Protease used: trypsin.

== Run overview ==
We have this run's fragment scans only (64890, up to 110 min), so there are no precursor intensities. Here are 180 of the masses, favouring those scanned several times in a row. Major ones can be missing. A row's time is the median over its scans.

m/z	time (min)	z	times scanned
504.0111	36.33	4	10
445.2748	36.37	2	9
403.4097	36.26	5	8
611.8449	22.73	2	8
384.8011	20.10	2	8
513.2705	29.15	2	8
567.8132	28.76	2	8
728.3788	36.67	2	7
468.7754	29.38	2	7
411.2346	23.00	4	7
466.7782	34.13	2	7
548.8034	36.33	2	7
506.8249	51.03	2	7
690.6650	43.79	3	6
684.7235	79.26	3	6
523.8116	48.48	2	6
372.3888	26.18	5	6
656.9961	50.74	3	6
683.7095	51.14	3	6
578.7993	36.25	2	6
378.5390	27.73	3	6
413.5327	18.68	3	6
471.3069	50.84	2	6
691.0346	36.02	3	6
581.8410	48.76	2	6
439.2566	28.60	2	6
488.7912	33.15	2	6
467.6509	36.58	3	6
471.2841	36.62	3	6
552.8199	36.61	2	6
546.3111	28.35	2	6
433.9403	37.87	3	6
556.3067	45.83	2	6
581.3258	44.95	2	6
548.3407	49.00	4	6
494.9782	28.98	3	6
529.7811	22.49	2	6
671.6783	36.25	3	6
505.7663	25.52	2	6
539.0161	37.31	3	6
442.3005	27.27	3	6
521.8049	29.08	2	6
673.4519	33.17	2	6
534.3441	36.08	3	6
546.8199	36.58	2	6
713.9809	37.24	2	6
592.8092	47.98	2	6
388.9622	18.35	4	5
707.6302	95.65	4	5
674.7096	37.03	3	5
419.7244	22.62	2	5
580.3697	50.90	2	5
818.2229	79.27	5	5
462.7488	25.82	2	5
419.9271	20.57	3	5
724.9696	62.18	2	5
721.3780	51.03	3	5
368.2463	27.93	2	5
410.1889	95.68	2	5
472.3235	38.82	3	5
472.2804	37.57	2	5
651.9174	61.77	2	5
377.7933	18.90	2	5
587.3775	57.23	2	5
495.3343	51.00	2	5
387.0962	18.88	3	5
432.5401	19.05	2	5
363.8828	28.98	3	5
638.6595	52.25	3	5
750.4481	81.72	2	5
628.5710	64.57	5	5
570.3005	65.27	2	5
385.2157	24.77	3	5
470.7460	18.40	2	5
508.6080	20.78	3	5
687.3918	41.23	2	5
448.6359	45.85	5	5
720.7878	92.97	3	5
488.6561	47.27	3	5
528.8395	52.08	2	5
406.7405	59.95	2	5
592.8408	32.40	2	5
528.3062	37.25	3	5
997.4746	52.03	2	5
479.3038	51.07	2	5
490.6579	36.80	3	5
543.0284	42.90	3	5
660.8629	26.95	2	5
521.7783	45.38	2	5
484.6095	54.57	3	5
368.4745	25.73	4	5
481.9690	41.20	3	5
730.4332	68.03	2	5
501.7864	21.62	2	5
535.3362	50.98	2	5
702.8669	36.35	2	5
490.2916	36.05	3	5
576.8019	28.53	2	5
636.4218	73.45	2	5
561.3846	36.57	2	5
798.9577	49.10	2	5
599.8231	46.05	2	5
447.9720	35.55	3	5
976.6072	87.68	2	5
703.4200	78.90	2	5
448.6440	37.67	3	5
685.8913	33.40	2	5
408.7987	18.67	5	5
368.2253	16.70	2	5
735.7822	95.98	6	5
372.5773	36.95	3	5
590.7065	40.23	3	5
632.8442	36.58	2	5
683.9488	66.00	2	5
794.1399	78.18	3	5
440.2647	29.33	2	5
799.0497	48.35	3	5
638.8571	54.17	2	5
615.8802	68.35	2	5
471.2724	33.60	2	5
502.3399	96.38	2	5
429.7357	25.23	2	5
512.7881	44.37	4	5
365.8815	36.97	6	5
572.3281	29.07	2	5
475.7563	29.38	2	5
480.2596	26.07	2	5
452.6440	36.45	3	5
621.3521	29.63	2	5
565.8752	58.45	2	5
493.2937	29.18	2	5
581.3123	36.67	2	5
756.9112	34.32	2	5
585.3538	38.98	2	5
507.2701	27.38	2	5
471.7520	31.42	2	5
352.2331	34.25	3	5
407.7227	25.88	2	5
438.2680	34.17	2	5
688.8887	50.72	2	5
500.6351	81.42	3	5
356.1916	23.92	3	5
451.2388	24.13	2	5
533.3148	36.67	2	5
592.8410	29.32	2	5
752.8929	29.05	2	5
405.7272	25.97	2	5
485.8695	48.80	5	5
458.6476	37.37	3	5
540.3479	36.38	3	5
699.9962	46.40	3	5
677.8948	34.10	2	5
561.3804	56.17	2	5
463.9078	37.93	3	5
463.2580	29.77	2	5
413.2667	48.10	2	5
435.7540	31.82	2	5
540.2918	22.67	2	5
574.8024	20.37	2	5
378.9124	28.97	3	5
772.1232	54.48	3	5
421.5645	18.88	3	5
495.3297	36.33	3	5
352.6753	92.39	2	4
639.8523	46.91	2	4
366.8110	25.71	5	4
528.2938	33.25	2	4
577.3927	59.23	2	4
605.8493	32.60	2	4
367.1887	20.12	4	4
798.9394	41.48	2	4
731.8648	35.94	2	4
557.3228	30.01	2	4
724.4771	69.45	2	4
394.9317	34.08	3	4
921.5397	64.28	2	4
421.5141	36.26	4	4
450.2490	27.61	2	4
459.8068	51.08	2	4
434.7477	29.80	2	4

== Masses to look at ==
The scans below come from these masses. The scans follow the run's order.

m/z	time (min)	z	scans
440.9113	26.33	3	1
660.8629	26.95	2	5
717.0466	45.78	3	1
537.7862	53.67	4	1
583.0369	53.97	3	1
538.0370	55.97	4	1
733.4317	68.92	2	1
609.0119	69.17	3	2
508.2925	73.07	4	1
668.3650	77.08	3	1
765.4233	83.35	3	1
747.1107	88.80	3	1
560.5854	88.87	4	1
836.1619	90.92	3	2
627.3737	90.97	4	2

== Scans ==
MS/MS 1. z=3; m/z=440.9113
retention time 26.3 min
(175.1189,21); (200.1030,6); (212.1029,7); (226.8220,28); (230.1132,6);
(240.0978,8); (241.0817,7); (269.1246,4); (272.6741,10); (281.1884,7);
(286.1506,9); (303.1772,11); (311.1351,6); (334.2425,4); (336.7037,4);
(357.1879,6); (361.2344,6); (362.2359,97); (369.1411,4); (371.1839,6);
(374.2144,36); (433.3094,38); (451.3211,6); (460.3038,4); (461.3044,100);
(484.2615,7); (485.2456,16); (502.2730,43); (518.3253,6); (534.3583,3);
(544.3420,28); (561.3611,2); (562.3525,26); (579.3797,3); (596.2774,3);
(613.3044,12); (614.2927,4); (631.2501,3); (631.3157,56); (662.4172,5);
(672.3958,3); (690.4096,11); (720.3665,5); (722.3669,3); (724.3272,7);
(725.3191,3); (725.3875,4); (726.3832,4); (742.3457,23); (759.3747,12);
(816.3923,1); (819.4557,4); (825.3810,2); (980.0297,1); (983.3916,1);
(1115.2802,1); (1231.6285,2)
Best match: [+304.2071]-GVTQEQAQR (0.99)
What each peak is:
m/z 175.1189: y1
m/z 303.1772: y2
m/z 374.2144: y3
m/z 502.2730: y4
m/z 631.3157: y5
m/z 759.3747: y6
m/z 362.2359: b1
m/z 461.3044: b2
m/z 562.3525: b3
m/z 690.4096: b4
m/z 819.4557: b5
m/z 286.1506: y2-NH3
m/z 357.1879: y3-NH3
m/z 484.2615: y4-H2O
m/z 485.2456: y4-NH3
m/z 613.3044: y5-H2O
m/z 614.2927: y5-NH3
m/z 742.3457: y6-NH3
m/z 371.1839: y6-H2O++
m/z 544.3420: b3-H2O
m/z 672.3958: b4-H2O
m/z 334.2425: a1
m/z 433.3094: a2
m/z 534.3583: a3
m/z 662.4172: a4
m/z 200.1030: internal QA
m/z 212.1029: internal TQ-H2O
m/z 230.1132: internal TQ

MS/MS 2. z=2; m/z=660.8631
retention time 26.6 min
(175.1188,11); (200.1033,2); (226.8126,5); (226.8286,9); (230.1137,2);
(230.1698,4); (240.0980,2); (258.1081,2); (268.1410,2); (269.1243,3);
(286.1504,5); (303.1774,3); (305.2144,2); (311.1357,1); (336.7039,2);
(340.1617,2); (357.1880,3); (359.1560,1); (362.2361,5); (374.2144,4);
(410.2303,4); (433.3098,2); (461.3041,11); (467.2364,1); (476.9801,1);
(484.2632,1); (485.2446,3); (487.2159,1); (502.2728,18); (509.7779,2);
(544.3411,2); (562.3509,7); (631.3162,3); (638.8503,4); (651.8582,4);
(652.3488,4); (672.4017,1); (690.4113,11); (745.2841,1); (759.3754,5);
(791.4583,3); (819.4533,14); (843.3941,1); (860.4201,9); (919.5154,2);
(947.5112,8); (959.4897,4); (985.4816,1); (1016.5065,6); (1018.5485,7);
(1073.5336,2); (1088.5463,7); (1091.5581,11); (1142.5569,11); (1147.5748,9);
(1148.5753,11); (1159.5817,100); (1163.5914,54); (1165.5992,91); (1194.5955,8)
Same neutral mass as scan 1, in a different charge state and at about the same time. Recurring here: scan 1's b4, b5, y1, y2, y3, y4, y5 and y6.
Best match: [+304.2071]-GVTQEQAQR (0.99)
What each peak is:
m/z 175.1188: y1
m/z 303.1774: y2
m/z 374.2144: y3
m/z 502.2728: y4
m/z 631.3162: y5
m/z 759.3754: y6
m/z 860.4201: y7
m/z 959.4897: y8
m/z 362.2361: b1
m/z 461.3041: b2
m/z 562.3509: b3
m/z 690.4113: b4
m/z 819.4533: b5
m/z 947.5112: b6
m/z 1018.5485: b7
m/z 286.1504: y2-NH3
m/z 357.1880: y3-NH3
m/z 484.2632: y4-H2O
m/z 485.2446: y4-NH3
m/z 843.3941: y7-NH3
m/z 544.3411: b3-H2O
m/z 672.4017: b4-H2O
m/z 433.3098: a2
m/z 791.4583: a5
m/z 919.5154: a6
m/z 651.8582: p-H2O++
m/z 652.3488: p-NH3++
m/z 359.1560: internal TQE
m/z 487.2159: internal TQEQ
m/z 305.2144: intact tag

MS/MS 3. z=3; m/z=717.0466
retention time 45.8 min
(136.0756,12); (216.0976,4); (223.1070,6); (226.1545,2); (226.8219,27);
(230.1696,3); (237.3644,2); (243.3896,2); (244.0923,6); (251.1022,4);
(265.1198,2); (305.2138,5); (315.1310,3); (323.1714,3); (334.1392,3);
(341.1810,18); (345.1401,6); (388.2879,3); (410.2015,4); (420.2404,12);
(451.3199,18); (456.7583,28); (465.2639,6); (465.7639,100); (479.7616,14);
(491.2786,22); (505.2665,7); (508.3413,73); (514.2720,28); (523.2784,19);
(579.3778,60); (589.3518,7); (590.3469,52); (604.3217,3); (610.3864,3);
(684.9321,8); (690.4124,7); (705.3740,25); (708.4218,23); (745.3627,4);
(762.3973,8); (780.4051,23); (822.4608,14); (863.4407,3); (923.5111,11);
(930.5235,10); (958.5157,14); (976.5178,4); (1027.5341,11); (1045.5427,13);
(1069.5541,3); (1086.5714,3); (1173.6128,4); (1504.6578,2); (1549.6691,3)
Best match: [+304.2071]-DAVN[+0.9840]GTISYTNEAGK[+304.2071] (0.99)
What each peak is:
m/z 451.3199: y1
m/z 508.3413: y2
m/z 579.3778: y3
m/z 708.4218: y4
m/z 822.4608: y5
m/z 923.5111: y6
m/z 1086.5714: y7
m/z 1173.6128: y8
m/z 780.4051: y12++
m/z 420.2404: b1
m/z 491.2786: b2
m/z 590.3469: b3
m/z 705.3740: b4
m/z 762.3973: b5
m/z 863.4407: b6
m/z 976.5178: b7
m/z 690.4124: y4-H2O
m/z 1069.5541: y7-NH3
m/z 745.3627: b5-NH3
m/z 958.5157: b7-H2O
m/z 1045.5427: b8-H2O
m/z 216.0976: internal TN
m/z 223.1070: internal SY-CO
m/z 244.0923: internal NE
m/z 251.1022: internal SY
m/z 265.1198: internal YT
m/z 315.1310: internal NEA
m/z 345.1401: internal TNE
m/z 136.0756: imm(Y)
m/z 305.2138: intact tag

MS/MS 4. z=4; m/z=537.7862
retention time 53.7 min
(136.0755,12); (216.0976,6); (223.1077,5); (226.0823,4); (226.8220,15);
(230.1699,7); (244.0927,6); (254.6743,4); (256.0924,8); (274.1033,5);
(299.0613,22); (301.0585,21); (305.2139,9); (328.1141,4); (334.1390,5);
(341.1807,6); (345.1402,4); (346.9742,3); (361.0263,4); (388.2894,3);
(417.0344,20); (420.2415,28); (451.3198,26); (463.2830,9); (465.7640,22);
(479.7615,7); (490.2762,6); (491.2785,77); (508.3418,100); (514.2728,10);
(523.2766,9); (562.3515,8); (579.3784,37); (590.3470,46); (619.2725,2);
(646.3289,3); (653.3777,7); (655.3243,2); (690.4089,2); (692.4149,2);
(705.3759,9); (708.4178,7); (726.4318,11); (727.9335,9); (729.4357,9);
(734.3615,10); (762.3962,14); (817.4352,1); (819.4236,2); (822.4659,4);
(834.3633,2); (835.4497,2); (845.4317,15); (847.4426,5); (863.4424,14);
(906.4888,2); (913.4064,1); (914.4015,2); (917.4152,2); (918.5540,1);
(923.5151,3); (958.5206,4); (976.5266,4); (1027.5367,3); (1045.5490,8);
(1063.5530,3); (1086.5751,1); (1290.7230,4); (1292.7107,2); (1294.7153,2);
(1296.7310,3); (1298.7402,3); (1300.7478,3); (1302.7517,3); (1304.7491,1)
Against scan 3, the neutral mass is about 1.00 Da lighter. Shared peaks include scan 3's b3, y1, y2, y3, y4, y5, y6 and y7.
Best match: [+304.2071]-DAVNGTISYTNEAGK[+304.2071] (0.90)
What each peak is:
m/z 451.3198: y1
m/z 508.3418: y2
m/z 254.6743: y2++
m/z 579.3784: y3
m/z 708.4178: y4
m/z 822.4659: y5
m/z 923.5151: y6
m/z 1086.5751: y7
m/z 420.2415: b1
m/z 491.2785: b2
m/z 590.3470: b3
m/z 690.4089: y4-H2O
m/z 906.4888: y6-NH3
m/z 845.4317: b6-NH3
m/z 958.5206: b7-NH3
m/z 1045.5490: b8-NH3
m/z 463.2830: a2
m/z 562.3515: a3
m/z 216.0976: internal TN
m/z 226.0823: internal NE-H2O
m/z 244.0927: internal NE
m/z 345.1402: internal TNE
m/z 136.0755: imm(Y)
m/z 305.2139: intact tag

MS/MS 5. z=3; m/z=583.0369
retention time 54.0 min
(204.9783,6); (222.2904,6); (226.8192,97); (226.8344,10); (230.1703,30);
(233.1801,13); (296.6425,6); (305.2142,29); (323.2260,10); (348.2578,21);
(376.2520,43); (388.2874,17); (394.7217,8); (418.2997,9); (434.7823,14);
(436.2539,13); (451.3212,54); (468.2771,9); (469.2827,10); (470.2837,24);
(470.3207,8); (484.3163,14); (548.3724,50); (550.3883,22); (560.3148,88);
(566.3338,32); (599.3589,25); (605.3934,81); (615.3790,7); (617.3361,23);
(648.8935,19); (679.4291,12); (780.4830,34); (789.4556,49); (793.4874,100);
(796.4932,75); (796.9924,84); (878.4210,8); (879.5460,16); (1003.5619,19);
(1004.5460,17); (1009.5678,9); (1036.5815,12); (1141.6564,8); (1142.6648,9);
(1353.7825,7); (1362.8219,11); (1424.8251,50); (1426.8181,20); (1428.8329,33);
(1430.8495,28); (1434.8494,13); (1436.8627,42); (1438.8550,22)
Best match: [+304.2071]-MK[+304.2071]VTEVK[+304.2071] (0.99)
What each peak is:
m/z 451.3212: y1
m/z 550.3883: y2
m/z 679.4291: y3
m/z 780.4830: y4
m/z 879.5460: y5
m/z 436.2539: b1
m/z 434.7823: b2++
m/z 484.3163: b3++
m/z 599.3589: b5++
m/z 648.8935: b6++
m/z 305.2142: intact tag

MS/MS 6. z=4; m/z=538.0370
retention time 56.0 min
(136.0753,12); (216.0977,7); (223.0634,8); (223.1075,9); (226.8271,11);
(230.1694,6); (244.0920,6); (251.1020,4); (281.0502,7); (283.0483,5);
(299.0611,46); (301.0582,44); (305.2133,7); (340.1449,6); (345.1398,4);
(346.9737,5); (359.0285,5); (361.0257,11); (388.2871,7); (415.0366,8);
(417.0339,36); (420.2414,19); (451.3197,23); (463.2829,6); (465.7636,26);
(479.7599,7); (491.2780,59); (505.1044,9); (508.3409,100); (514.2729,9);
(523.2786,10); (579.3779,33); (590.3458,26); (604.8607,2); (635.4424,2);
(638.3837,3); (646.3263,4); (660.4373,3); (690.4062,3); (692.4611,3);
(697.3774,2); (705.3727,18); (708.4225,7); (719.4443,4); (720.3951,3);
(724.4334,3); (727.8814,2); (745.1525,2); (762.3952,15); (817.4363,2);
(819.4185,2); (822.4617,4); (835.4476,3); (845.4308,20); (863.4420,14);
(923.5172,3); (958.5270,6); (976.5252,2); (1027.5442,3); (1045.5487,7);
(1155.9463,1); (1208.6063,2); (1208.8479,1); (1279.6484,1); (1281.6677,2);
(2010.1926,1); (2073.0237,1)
The same neutral mass as scan 3, in a different charge state, but 10 min later. The peaks in common include that scan's b6, b7, y1, y2, y3, y4, y5 and y6.
Best match: [+304.2071]-DAVN[+0.9840]GTISYTNEAGK[+304.2071] (0.99)
What each peak is:
m/z 451.3197: y1
m/z 508.3409: y2
m/z 579.3779: y3
m/z 708.4225: y4
m/z 822.4617: y5
m/z 923.5172: y6
m/z 420.2414: b1
m/z 491.2780: b2
m/z 590.3458: b3
m/z 705.3727: b4
m/z 762.3952: b5
m/z 863.4420: b6
m/z 976.5252: b7
m/z 690.4062: y4-H2O
m/z 845.4308: b6-H2O
m/z 1045.5487: b8-H2O
m/z 1208.6063: b9-H2O
m/z 463.2829: a2
m/z 835.4476: a6
m/z 216.0977: internal TN
m/z 223.1075: internal SY-CO
m/z 244.0920: internal NE
m/z 251.1020: internal SY
m/z 345.1398: internal TNE
m/z 136.0753: imm(Y)
m/z 305.2133: intact tag

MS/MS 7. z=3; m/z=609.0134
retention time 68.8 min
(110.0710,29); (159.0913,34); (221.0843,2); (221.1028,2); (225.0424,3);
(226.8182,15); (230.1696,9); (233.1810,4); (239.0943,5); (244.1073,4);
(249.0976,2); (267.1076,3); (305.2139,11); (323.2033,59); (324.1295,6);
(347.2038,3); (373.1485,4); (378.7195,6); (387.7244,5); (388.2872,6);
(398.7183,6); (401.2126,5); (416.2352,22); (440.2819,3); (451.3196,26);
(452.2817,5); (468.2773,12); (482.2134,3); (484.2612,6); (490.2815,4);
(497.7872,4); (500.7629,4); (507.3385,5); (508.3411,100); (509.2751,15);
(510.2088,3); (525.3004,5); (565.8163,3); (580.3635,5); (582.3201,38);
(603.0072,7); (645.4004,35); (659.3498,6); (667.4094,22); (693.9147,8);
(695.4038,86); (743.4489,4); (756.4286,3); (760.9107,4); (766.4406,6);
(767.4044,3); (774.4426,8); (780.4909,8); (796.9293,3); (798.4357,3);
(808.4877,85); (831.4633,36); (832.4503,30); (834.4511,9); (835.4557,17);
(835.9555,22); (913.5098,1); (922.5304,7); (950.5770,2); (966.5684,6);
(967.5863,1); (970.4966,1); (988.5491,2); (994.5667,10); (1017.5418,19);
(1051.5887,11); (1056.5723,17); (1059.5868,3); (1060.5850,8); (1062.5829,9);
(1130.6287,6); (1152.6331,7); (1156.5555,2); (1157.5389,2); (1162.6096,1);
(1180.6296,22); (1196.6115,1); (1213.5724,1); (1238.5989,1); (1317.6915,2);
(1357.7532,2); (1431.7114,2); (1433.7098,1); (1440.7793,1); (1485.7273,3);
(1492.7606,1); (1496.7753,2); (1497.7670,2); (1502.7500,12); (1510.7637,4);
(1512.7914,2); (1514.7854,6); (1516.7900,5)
Best match: [+304.2071]-YGGLLWGEHGK[+304.2071] (0.99)
What each peak is:
m/z 451.3196: y1
m/z 508.3411: y2
m/z 645.4004: y3
m/z 323.2033: y3++
m/z 774.4426: y4
m/z 387.7244: y4++
m/z 831.4633: y5
m/z 416.2352: y5++
m/z 1017.5418: y6
m/z 509.2751: y6++
m/z 1130.6287: y7
m/z 565.8163: y7++
m/z 1357.7532: y10
m/z 468.2773: b1
m/z 525.3004: b2
m/z 582.3201: b3
m/z 695.4038: b4
m/z 808.4877: b5
m/z 994.5667: b6
m/z 1051.5887: b7
m/z 1180.6296: b8
m/z 1317.6915: b9
m/z 659.3498: b9++
m/z 756.4286: y4-H2O
m/z 378.7195: y4-H2O++
m/z 500.7629: y6-NH3++
m/z 440.2819: a1
m/z 667.4094: a4
m/z 780.4909: a5
m/z 966.5684: a6
m/z 1152.6331: a8
m/z 603.0072: p-H2O+++
m/z 244.1073: internal WG
m/z 249.0976: internal EH-H2O
m/z 267.1076: internal EH
m/z 324.1295: internal GEH
m/z 373.1485: internal WGE
m/z 510.2088: internal WGEH
m/z 110.0710: imm(H)
m/z 159.0913: imm(W)
m/z 305.2139: intact tag

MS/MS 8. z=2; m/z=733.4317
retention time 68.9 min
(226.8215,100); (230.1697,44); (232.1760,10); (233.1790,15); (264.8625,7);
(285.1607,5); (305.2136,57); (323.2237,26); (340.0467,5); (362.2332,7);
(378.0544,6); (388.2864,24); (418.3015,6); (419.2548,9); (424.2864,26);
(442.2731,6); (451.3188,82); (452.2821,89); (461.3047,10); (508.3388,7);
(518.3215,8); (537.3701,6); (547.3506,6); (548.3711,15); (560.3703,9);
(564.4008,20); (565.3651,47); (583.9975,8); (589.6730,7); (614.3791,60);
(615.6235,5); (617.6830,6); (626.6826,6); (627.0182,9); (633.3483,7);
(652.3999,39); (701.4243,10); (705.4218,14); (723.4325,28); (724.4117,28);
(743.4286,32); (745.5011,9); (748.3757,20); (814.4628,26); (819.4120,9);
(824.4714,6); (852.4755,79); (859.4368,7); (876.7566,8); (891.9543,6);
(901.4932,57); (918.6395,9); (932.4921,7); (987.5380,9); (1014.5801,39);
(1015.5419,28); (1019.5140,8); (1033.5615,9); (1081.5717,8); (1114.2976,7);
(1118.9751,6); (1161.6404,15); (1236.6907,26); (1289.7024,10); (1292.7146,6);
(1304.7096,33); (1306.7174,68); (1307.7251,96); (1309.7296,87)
Best match: [+304.2071]-FLSAEYK[+304.2071] (0.99)
What each peak is:
m/z 451.3188: y1
m/z 614.3791: y2
m/z 743.4286: y3
m/z 814.4628: y4
m/z 901.4932: y5
m/z 1014.5801: y6
m/z 452.2821: b1
m/z 565.3651: b2
m/z 652.3999: b3
m/z 723.4325: b4
m/z 852.4755: b5
m/z 1015.5419: b6
m/z 547.3506: b2-H2O
m/z 705.4218: b4-H2O
m/z 424.2864: a1
m/z 537.3701: a2
m/z 305.2136: intact tag

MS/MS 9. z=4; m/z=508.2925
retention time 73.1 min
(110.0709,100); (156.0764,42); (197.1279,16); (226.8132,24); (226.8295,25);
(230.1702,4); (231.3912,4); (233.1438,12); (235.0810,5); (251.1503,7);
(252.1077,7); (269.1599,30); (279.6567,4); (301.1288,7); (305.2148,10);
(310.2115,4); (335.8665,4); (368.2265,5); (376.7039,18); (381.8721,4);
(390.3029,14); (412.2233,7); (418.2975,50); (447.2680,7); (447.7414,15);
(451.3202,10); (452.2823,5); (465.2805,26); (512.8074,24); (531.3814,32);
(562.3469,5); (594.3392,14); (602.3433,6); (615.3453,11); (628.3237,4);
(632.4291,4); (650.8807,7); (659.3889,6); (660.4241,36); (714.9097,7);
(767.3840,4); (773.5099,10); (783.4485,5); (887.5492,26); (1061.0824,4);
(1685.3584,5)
Best match: [+304.2071]-IIEINHYLQHPVLH (0.99)
What each peak is:
m/z 156.0764: y1
m/z 269.1599: y2
m/z 368.2265: y3
m/z 465.2805: y4
m/z 233.1438: y4++
m/z 602.3433: y5
m/z 381.8721: y9+++
m/z 418.2975: b1
m/z 531.3814: b2
m/z 660.4241: b3
m/z 773.5099: b4
m/z 887.5492: b5
m/z 512.8074: b6++
m/z 594.3392: b7++
m/z 650.8807: b8++
m/z 714.9097: b9++
m/z 251.1503: y2-H2O
m/z 447.2680: y4-H2O
m/z 390.3029: a1
m/z 632.4291: a3
m/z 197.1279: internal PV
m/z 252.1077: internal NH
m/z 301.1288: internal HY
m/z 310.2115: internal PVL
m/z 110.0709: imm(H)
m/z 305.2148: intact tag

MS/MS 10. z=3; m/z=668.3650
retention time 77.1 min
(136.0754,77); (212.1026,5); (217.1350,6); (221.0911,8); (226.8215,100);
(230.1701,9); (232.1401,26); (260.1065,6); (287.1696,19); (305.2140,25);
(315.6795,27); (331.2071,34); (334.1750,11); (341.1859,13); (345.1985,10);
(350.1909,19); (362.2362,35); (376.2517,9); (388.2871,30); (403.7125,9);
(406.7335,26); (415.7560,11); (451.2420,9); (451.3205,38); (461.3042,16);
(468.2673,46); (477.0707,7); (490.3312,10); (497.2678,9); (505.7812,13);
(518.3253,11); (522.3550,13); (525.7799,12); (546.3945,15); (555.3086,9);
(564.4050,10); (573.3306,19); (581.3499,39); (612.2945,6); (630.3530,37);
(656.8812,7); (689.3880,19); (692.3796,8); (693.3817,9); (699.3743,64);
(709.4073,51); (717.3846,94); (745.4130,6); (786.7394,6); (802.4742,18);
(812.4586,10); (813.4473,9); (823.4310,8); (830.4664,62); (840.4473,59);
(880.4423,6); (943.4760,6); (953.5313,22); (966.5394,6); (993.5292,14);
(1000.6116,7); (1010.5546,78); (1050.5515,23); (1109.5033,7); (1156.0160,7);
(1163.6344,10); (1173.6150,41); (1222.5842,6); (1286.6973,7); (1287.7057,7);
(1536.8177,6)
Best match: [+304.2071]-GPNGSLYGLMQLHVGR (0.99)
What each peak is:
m/z 232.1401: y2
m/z 331.2071: y3
m/z 468.2673: y4
m/z 581.3499: y5
m/z 709.4073: y6
m/z 840.4473: y7
m/z 953.5313: y8
m/z 1010.5546: y9
m/z 505.7812: y9++
m/z 1173.6150: y10
m/z 1286.6973: y11
m/z 362.2362: b1
m/z 573.3306: b3
m/z 630.3530: b4
m/z 717.3846: b5
m/z 830.4664: b6
m/z 993.5292: b7
m/z 1050.5515: b8
m/z 1163.6344: b9
m/z 451.2420: y4-NH3
m/z 692.3796: y6-NH3
m/z 497.2678: y9-NH3++
m/z 699.3743: b5-H2O
m/z 812.4586: b6-H2O
m/z 813.4473: b6-NH3
m/z 689.3880: a5
m/z 802.4742: a6
m/z 212.1026: internal PN
m/z 221.0911: internal YG
m/z 260.1065: internal MQ
m/z 334.1750: internal LYG
m/z 136.0754: imm(Y)
m/z 305.2140: intact tag
m/z 1287.7057: y11 isotope

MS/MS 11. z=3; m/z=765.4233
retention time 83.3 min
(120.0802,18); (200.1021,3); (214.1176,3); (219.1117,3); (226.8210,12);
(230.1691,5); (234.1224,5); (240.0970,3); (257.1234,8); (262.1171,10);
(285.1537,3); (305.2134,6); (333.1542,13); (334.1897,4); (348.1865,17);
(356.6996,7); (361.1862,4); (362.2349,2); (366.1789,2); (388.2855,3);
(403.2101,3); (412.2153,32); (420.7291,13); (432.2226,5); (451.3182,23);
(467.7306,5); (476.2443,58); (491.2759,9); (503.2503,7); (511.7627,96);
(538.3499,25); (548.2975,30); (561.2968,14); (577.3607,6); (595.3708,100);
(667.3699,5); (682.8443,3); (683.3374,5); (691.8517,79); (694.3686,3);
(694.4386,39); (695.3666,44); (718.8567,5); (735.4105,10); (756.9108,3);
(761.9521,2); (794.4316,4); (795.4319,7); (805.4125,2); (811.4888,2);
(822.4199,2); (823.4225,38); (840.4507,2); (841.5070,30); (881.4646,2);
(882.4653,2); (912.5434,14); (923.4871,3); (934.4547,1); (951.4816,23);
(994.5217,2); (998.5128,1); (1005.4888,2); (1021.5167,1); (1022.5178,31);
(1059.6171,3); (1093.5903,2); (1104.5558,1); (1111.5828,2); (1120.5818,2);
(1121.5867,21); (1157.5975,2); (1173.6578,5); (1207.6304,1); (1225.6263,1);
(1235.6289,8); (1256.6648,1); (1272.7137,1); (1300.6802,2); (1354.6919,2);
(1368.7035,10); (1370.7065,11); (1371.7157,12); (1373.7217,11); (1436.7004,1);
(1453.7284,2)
Best match: [+304.2071]-GEGFQQAVNFAFVGSK[+304.2071] (0.90)
What each peak is:
m/z 451.3182: y1
m/z 538.3499: y2
m/z 595.3708: y3
m/z 694.4386: y4
m/z 841.5070: y5
m/z 912.5434: y6
m/z 1059.6171: y7
m/z 1173.6578: y8
m/z 1272.7137: y9
m/z 362.2349: b1
m/z 491.2759: b2
m/z 548.2975: b3
m/z 695.3666: b4
m/z 823.4225: b5
m/z 951.4816: b6
m/z 1022.5178: b7
m/z 1121.5867: b8
m/z 1235.6289: b9
m/z 1453.7284: b11
m/z 577.3607: y3-H2O
m/z 805.4125: b5-H2O
m/z 934.4547: b6-NH3
m/z 1005.4888: b7-NH3
m/z 1104.5558: b8-NH3
m/z 1436.7004: b11-NH3
m/z 667.3699: a4
m/z 795.4319: a5
m/z 923.4871: a6
m/z 994.5217: a7
m/z 1093.5903: a8
m/z 1207.6304: a9
m/z 200.1021: internal QA
m/z 214.1176: internal VN
m/z 219.1117: internal FA
m/z 234.1224: internal NF-CO
m/z 257.1234: internal QQ
m/z 262.1171: internal NF
m/z 285.1537: internal AVN
m/z 333.1542: internal GFQ
m/z 361.1862: internal VNF
m/z 366.1789: internal FAF
m/z 432.2226: internal AVNF
m/z 120.0802: imm(F)
m/z 305.2134: intact tag

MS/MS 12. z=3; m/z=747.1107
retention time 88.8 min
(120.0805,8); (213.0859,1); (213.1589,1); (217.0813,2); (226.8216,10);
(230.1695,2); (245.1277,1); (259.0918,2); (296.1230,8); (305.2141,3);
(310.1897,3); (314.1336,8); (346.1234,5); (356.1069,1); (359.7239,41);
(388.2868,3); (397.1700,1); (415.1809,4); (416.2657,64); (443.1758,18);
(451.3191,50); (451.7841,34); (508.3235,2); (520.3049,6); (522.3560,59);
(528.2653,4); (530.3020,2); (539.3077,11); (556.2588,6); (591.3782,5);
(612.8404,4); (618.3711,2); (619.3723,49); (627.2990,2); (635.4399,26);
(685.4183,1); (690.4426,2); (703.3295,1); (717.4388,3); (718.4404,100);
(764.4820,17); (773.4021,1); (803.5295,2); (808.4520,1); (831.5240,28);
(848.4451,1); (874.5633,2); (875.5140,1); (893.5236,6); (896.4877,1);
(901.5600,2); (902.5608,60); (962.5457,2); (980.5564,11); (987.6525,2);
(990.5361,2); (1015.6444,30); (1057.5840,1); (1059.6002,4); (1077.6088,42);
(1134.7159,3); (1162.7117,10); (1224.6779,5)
Best match: [+304.2071]-TGGVVLALFPSEELAK[+304.2071] (0.99)
What each peak is:
m/z 451.3191: y1
m/z 522.3560: y2
m/z 635.4399: y3
m/z 764.4820: y4
m/z 893.5236: y5
m/z 980.5564: y6
m/z 1077.6088: y7
m/z 539.3077: y7++
m/z 1224.6779: y8
m/z 612.8404: y8++
m/z 520.3049: b3
m/z 619.3723: b4
m/z 718.4404: b5
m/z 831.5240: b6
m/z 902.5608: b7
m/z 1015.6444: b8
m/z 1162.7117: b9
m/z 875.5140: y5-H2O
m/z 962.5457: y6-H2O
m/z 1059.6002: y7-H2O
m/z 530.3020: y7-H2O++
m/z 591.3782: a4
m/z 690.4426: a5
m/z 803.5295: a6
m/z 874.5633: a7
m/z 987.6525: a8
m/z 1134.7159: a9
m/z 213.1589: internal VL
m/z 217.0813: internal SE
m/z 245.1277: internal FP
m/z 259.0918: internal EE
m/z 296.1230: internal PSE-H2O
m/z 314.1336: internal PSE
m/z 346.1234: internal SEE
m/z 443.1758: internal PSEE
m/z 556.2588: internal PSEEL
m/z 627.2990: internal PSEELA
m/z 120.0805: imm(F)
m/z 305.2141: intact tag

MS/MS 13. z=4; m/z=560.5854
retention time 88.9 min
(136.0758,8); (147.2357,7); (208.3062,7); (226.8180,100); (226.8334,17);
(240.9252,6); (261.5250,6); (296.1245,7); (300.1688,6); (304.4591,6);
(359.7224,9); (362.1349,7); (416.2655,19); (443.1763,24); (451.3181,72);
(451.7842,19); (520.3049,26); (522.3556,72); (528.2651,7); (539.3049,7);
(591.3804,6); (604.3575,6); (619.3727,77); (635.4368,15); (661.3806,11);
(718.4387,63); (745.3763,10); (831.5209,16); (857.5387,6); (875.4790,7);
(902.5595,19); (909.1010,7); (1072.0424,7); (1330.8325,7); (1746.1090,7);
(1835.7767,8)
The same neutral mass as scan 12, in a different charge state and at about the same time. Recurring here: scan 12's b4, b5, b6, b7, y1, y2, y3 and y7++.
Best match: [+304.2071]-TGGVVLALFPSEELAK[+304.2071] (0.99)
What each peak is:
m/z 451.3181: y1
m/z 522.3556: y2
m/z 635.4368: y3
m/z 539.3049: y7++
m/z 520.3049: b3
m/z 619.3727: b4
m/z 718.4387: b5
m/z 831.5209: b6
m/z 902.5595: b7
m/z 591.3804: a4
m/z 443.1763: internal PSEE

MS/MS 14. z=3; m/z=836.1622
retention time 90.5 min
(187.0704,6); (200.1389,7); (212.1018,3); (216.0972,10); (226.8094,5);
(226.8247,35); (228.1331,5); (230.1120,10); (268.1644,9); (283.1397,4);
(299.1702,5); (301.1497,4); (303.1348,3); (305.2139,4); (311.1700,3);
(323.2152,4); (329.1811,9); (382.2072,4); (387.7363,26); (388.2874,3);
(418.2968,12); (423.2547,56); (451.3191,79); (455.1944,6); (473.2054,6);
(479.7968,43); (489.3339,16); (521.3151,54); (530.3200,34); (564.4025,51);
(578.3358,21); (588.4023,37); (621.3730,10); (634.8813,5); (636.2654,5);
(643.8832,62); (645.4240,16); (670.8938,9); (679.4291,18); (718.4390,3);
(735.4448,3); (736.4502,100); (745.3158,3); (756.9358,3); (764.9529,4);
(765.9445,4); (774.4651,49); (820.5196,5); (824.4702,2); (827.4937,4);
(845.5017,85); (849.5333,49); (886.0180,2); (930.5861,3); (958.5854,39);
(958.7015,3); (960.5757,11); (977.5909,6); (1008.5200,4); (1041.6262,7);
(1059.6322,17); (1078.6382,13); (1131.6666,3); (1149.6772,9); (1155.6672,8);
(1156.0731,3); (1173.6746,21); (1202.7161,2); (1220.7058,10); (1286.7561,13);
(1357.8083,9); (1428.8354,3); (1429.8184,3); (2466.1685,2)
Best match: [+304.2071]-LAVGEALTNIAATQIGDIK[+304.2071] (0.99)
What each peak is:
m/z 451.3191: y1
m/z 564.4025: y2
m/z 679.4291: y3
m/z 736.4502: y4
m/z 849.5333: y5
m/z 977.5909: y6
m/z 1078.6382: y7
m/z 1149.6772: y8
m/z 1220.7058: y9
m/z 418.2968: b1
m/z 489.3339: b2
m/z 588.4023: b3
m/z 645.4240: b4
m/z 774.4651: b5
m/z 845.5017: b6
m/z 958.5854: b7
m/z 1059.6322: b8
m/z 1173.6746: b9
m/z 1286.7561: b10
m/z 1428.8354: b12
m/z 718.4390: y4-H2O
m/z 1131.6666: y8-H2O
m/z 1429.8184: y11-H2O
m/z 765.9445: y12-H2O++
m/z 827.4937: b6-H2O
m/z 1041.6262: b8-H2O
m/z 1155.6672: b9-H2O
m/z 930.5861: a7
m/z 187.0704: internal GE
m/z 200.1389: internal NI-CO
m/z 212.1018: internal TQ-H2O
m/z 216.0972: internal TN
m/z 228.1331: internal NI
m/z 230.1120: internal TQ
m/z 283.1397: internal ATQ-H2O
m/z 299.1702: internal NIA
m/z 301.1497: internal ATQ
m/z 311.1700: internal LTN-H2O
m/z 329.1811: internal LTN
m/z 305.2139: intact tag

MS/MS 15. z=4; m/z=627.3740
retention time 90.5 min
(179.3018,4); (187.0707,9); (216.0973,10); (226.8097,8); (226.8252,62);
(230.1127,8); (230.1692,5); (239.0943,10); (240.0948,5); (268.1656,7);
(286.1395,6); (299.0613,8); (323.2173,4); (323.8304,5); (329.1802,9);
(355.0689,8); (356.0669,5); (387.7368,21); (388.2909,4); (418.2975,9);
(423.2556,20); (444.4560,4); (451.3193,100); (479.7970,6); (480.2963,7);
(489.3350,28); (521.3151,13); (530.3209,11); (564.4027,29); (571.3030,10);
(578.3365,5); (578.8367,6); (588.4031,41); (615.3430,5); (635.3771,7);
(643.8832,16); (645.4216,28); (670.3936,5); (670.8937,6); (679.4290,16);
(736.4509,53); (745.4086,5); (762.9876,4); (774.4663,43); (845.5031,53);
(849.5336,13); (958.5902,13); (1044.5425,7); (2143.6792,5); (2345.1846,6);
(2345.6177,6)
Same neutral mass as scan 14, in a different charge state and at about the same time. Shared peaks include scan 14's b5, b6, b7, y1, y2, y3, y4 and y5.
Best match: [+304.2071]-LAVGEALTNIAATQIGDIK[+304.2071] (0.99)
What each peak is:
m/z 451.3193: y1
m/z 564.4027: y2
m/z 679.4290: y3
m/z 736.4509: y4
m/z 849.5336: y5
m/z 418.2975: b1
m/z 489.3350: b2
m/z 588.4031: b3
m/z 645.4216: b4
m/z 774.4663: b5
m/z 845.5031: b6
m/z 958.5902: b7
m/z 480.2963: y6-H2O++
m/z 187.0707: internal GE
m/z 216.0973: internal TN
m/z 230.1127: internal TQ
m/z 286.1395: internal VGE
m/z 329.1802: internal LTN

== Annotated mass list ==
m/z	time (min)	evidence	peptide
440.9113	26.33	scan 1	[+304.2071]-GVTQEQAQR
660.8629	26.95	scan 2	[+304.2071]-GVTQEQAQR
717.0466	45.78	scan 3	[+304.2071]-DAVN[+0.9840]GTISYTNEAGK[+304.2071]
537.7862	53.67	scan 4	[+304.2071]-DAVNGTISYTNEAGK[+304.2071]
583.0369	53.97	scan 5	[+304.2071]-MK[+304.2071]VTEVK[+304.2071]
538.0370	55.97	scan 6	[+304.2071]-DAVN[+0.9840]GTISYTNEAGK[+304.2071]
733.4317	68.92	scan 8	[+304.2071]-FLSAEYK[+304.2071]
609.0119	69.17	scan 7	[+304.2071]-YGGLLWGEHGK[+304.2071]
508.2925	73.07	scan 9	[+304.2071]-IIEINHYLQHPVLH
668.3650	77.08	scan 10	[+304.2071]-GPNGSLYGLMQLHVGR
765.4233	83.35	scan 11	[+304.2071]-GEGFQQAVNFAFVGSK[+304.2071]
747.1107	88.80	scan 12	[+304.2071]-TGGVVLALFPSEELAK[+304.2071]
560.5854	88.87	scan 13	[+304.2071]-TGGVVLALFPSEELAK[+304.2071]
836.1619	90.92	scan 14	[+304.2071]-LAVGEALTNIAATQIGDIK[+304.2071]
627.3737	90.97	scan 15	[+304.2071]-LAVGEALTNIAATQIGDIK[+304.2071]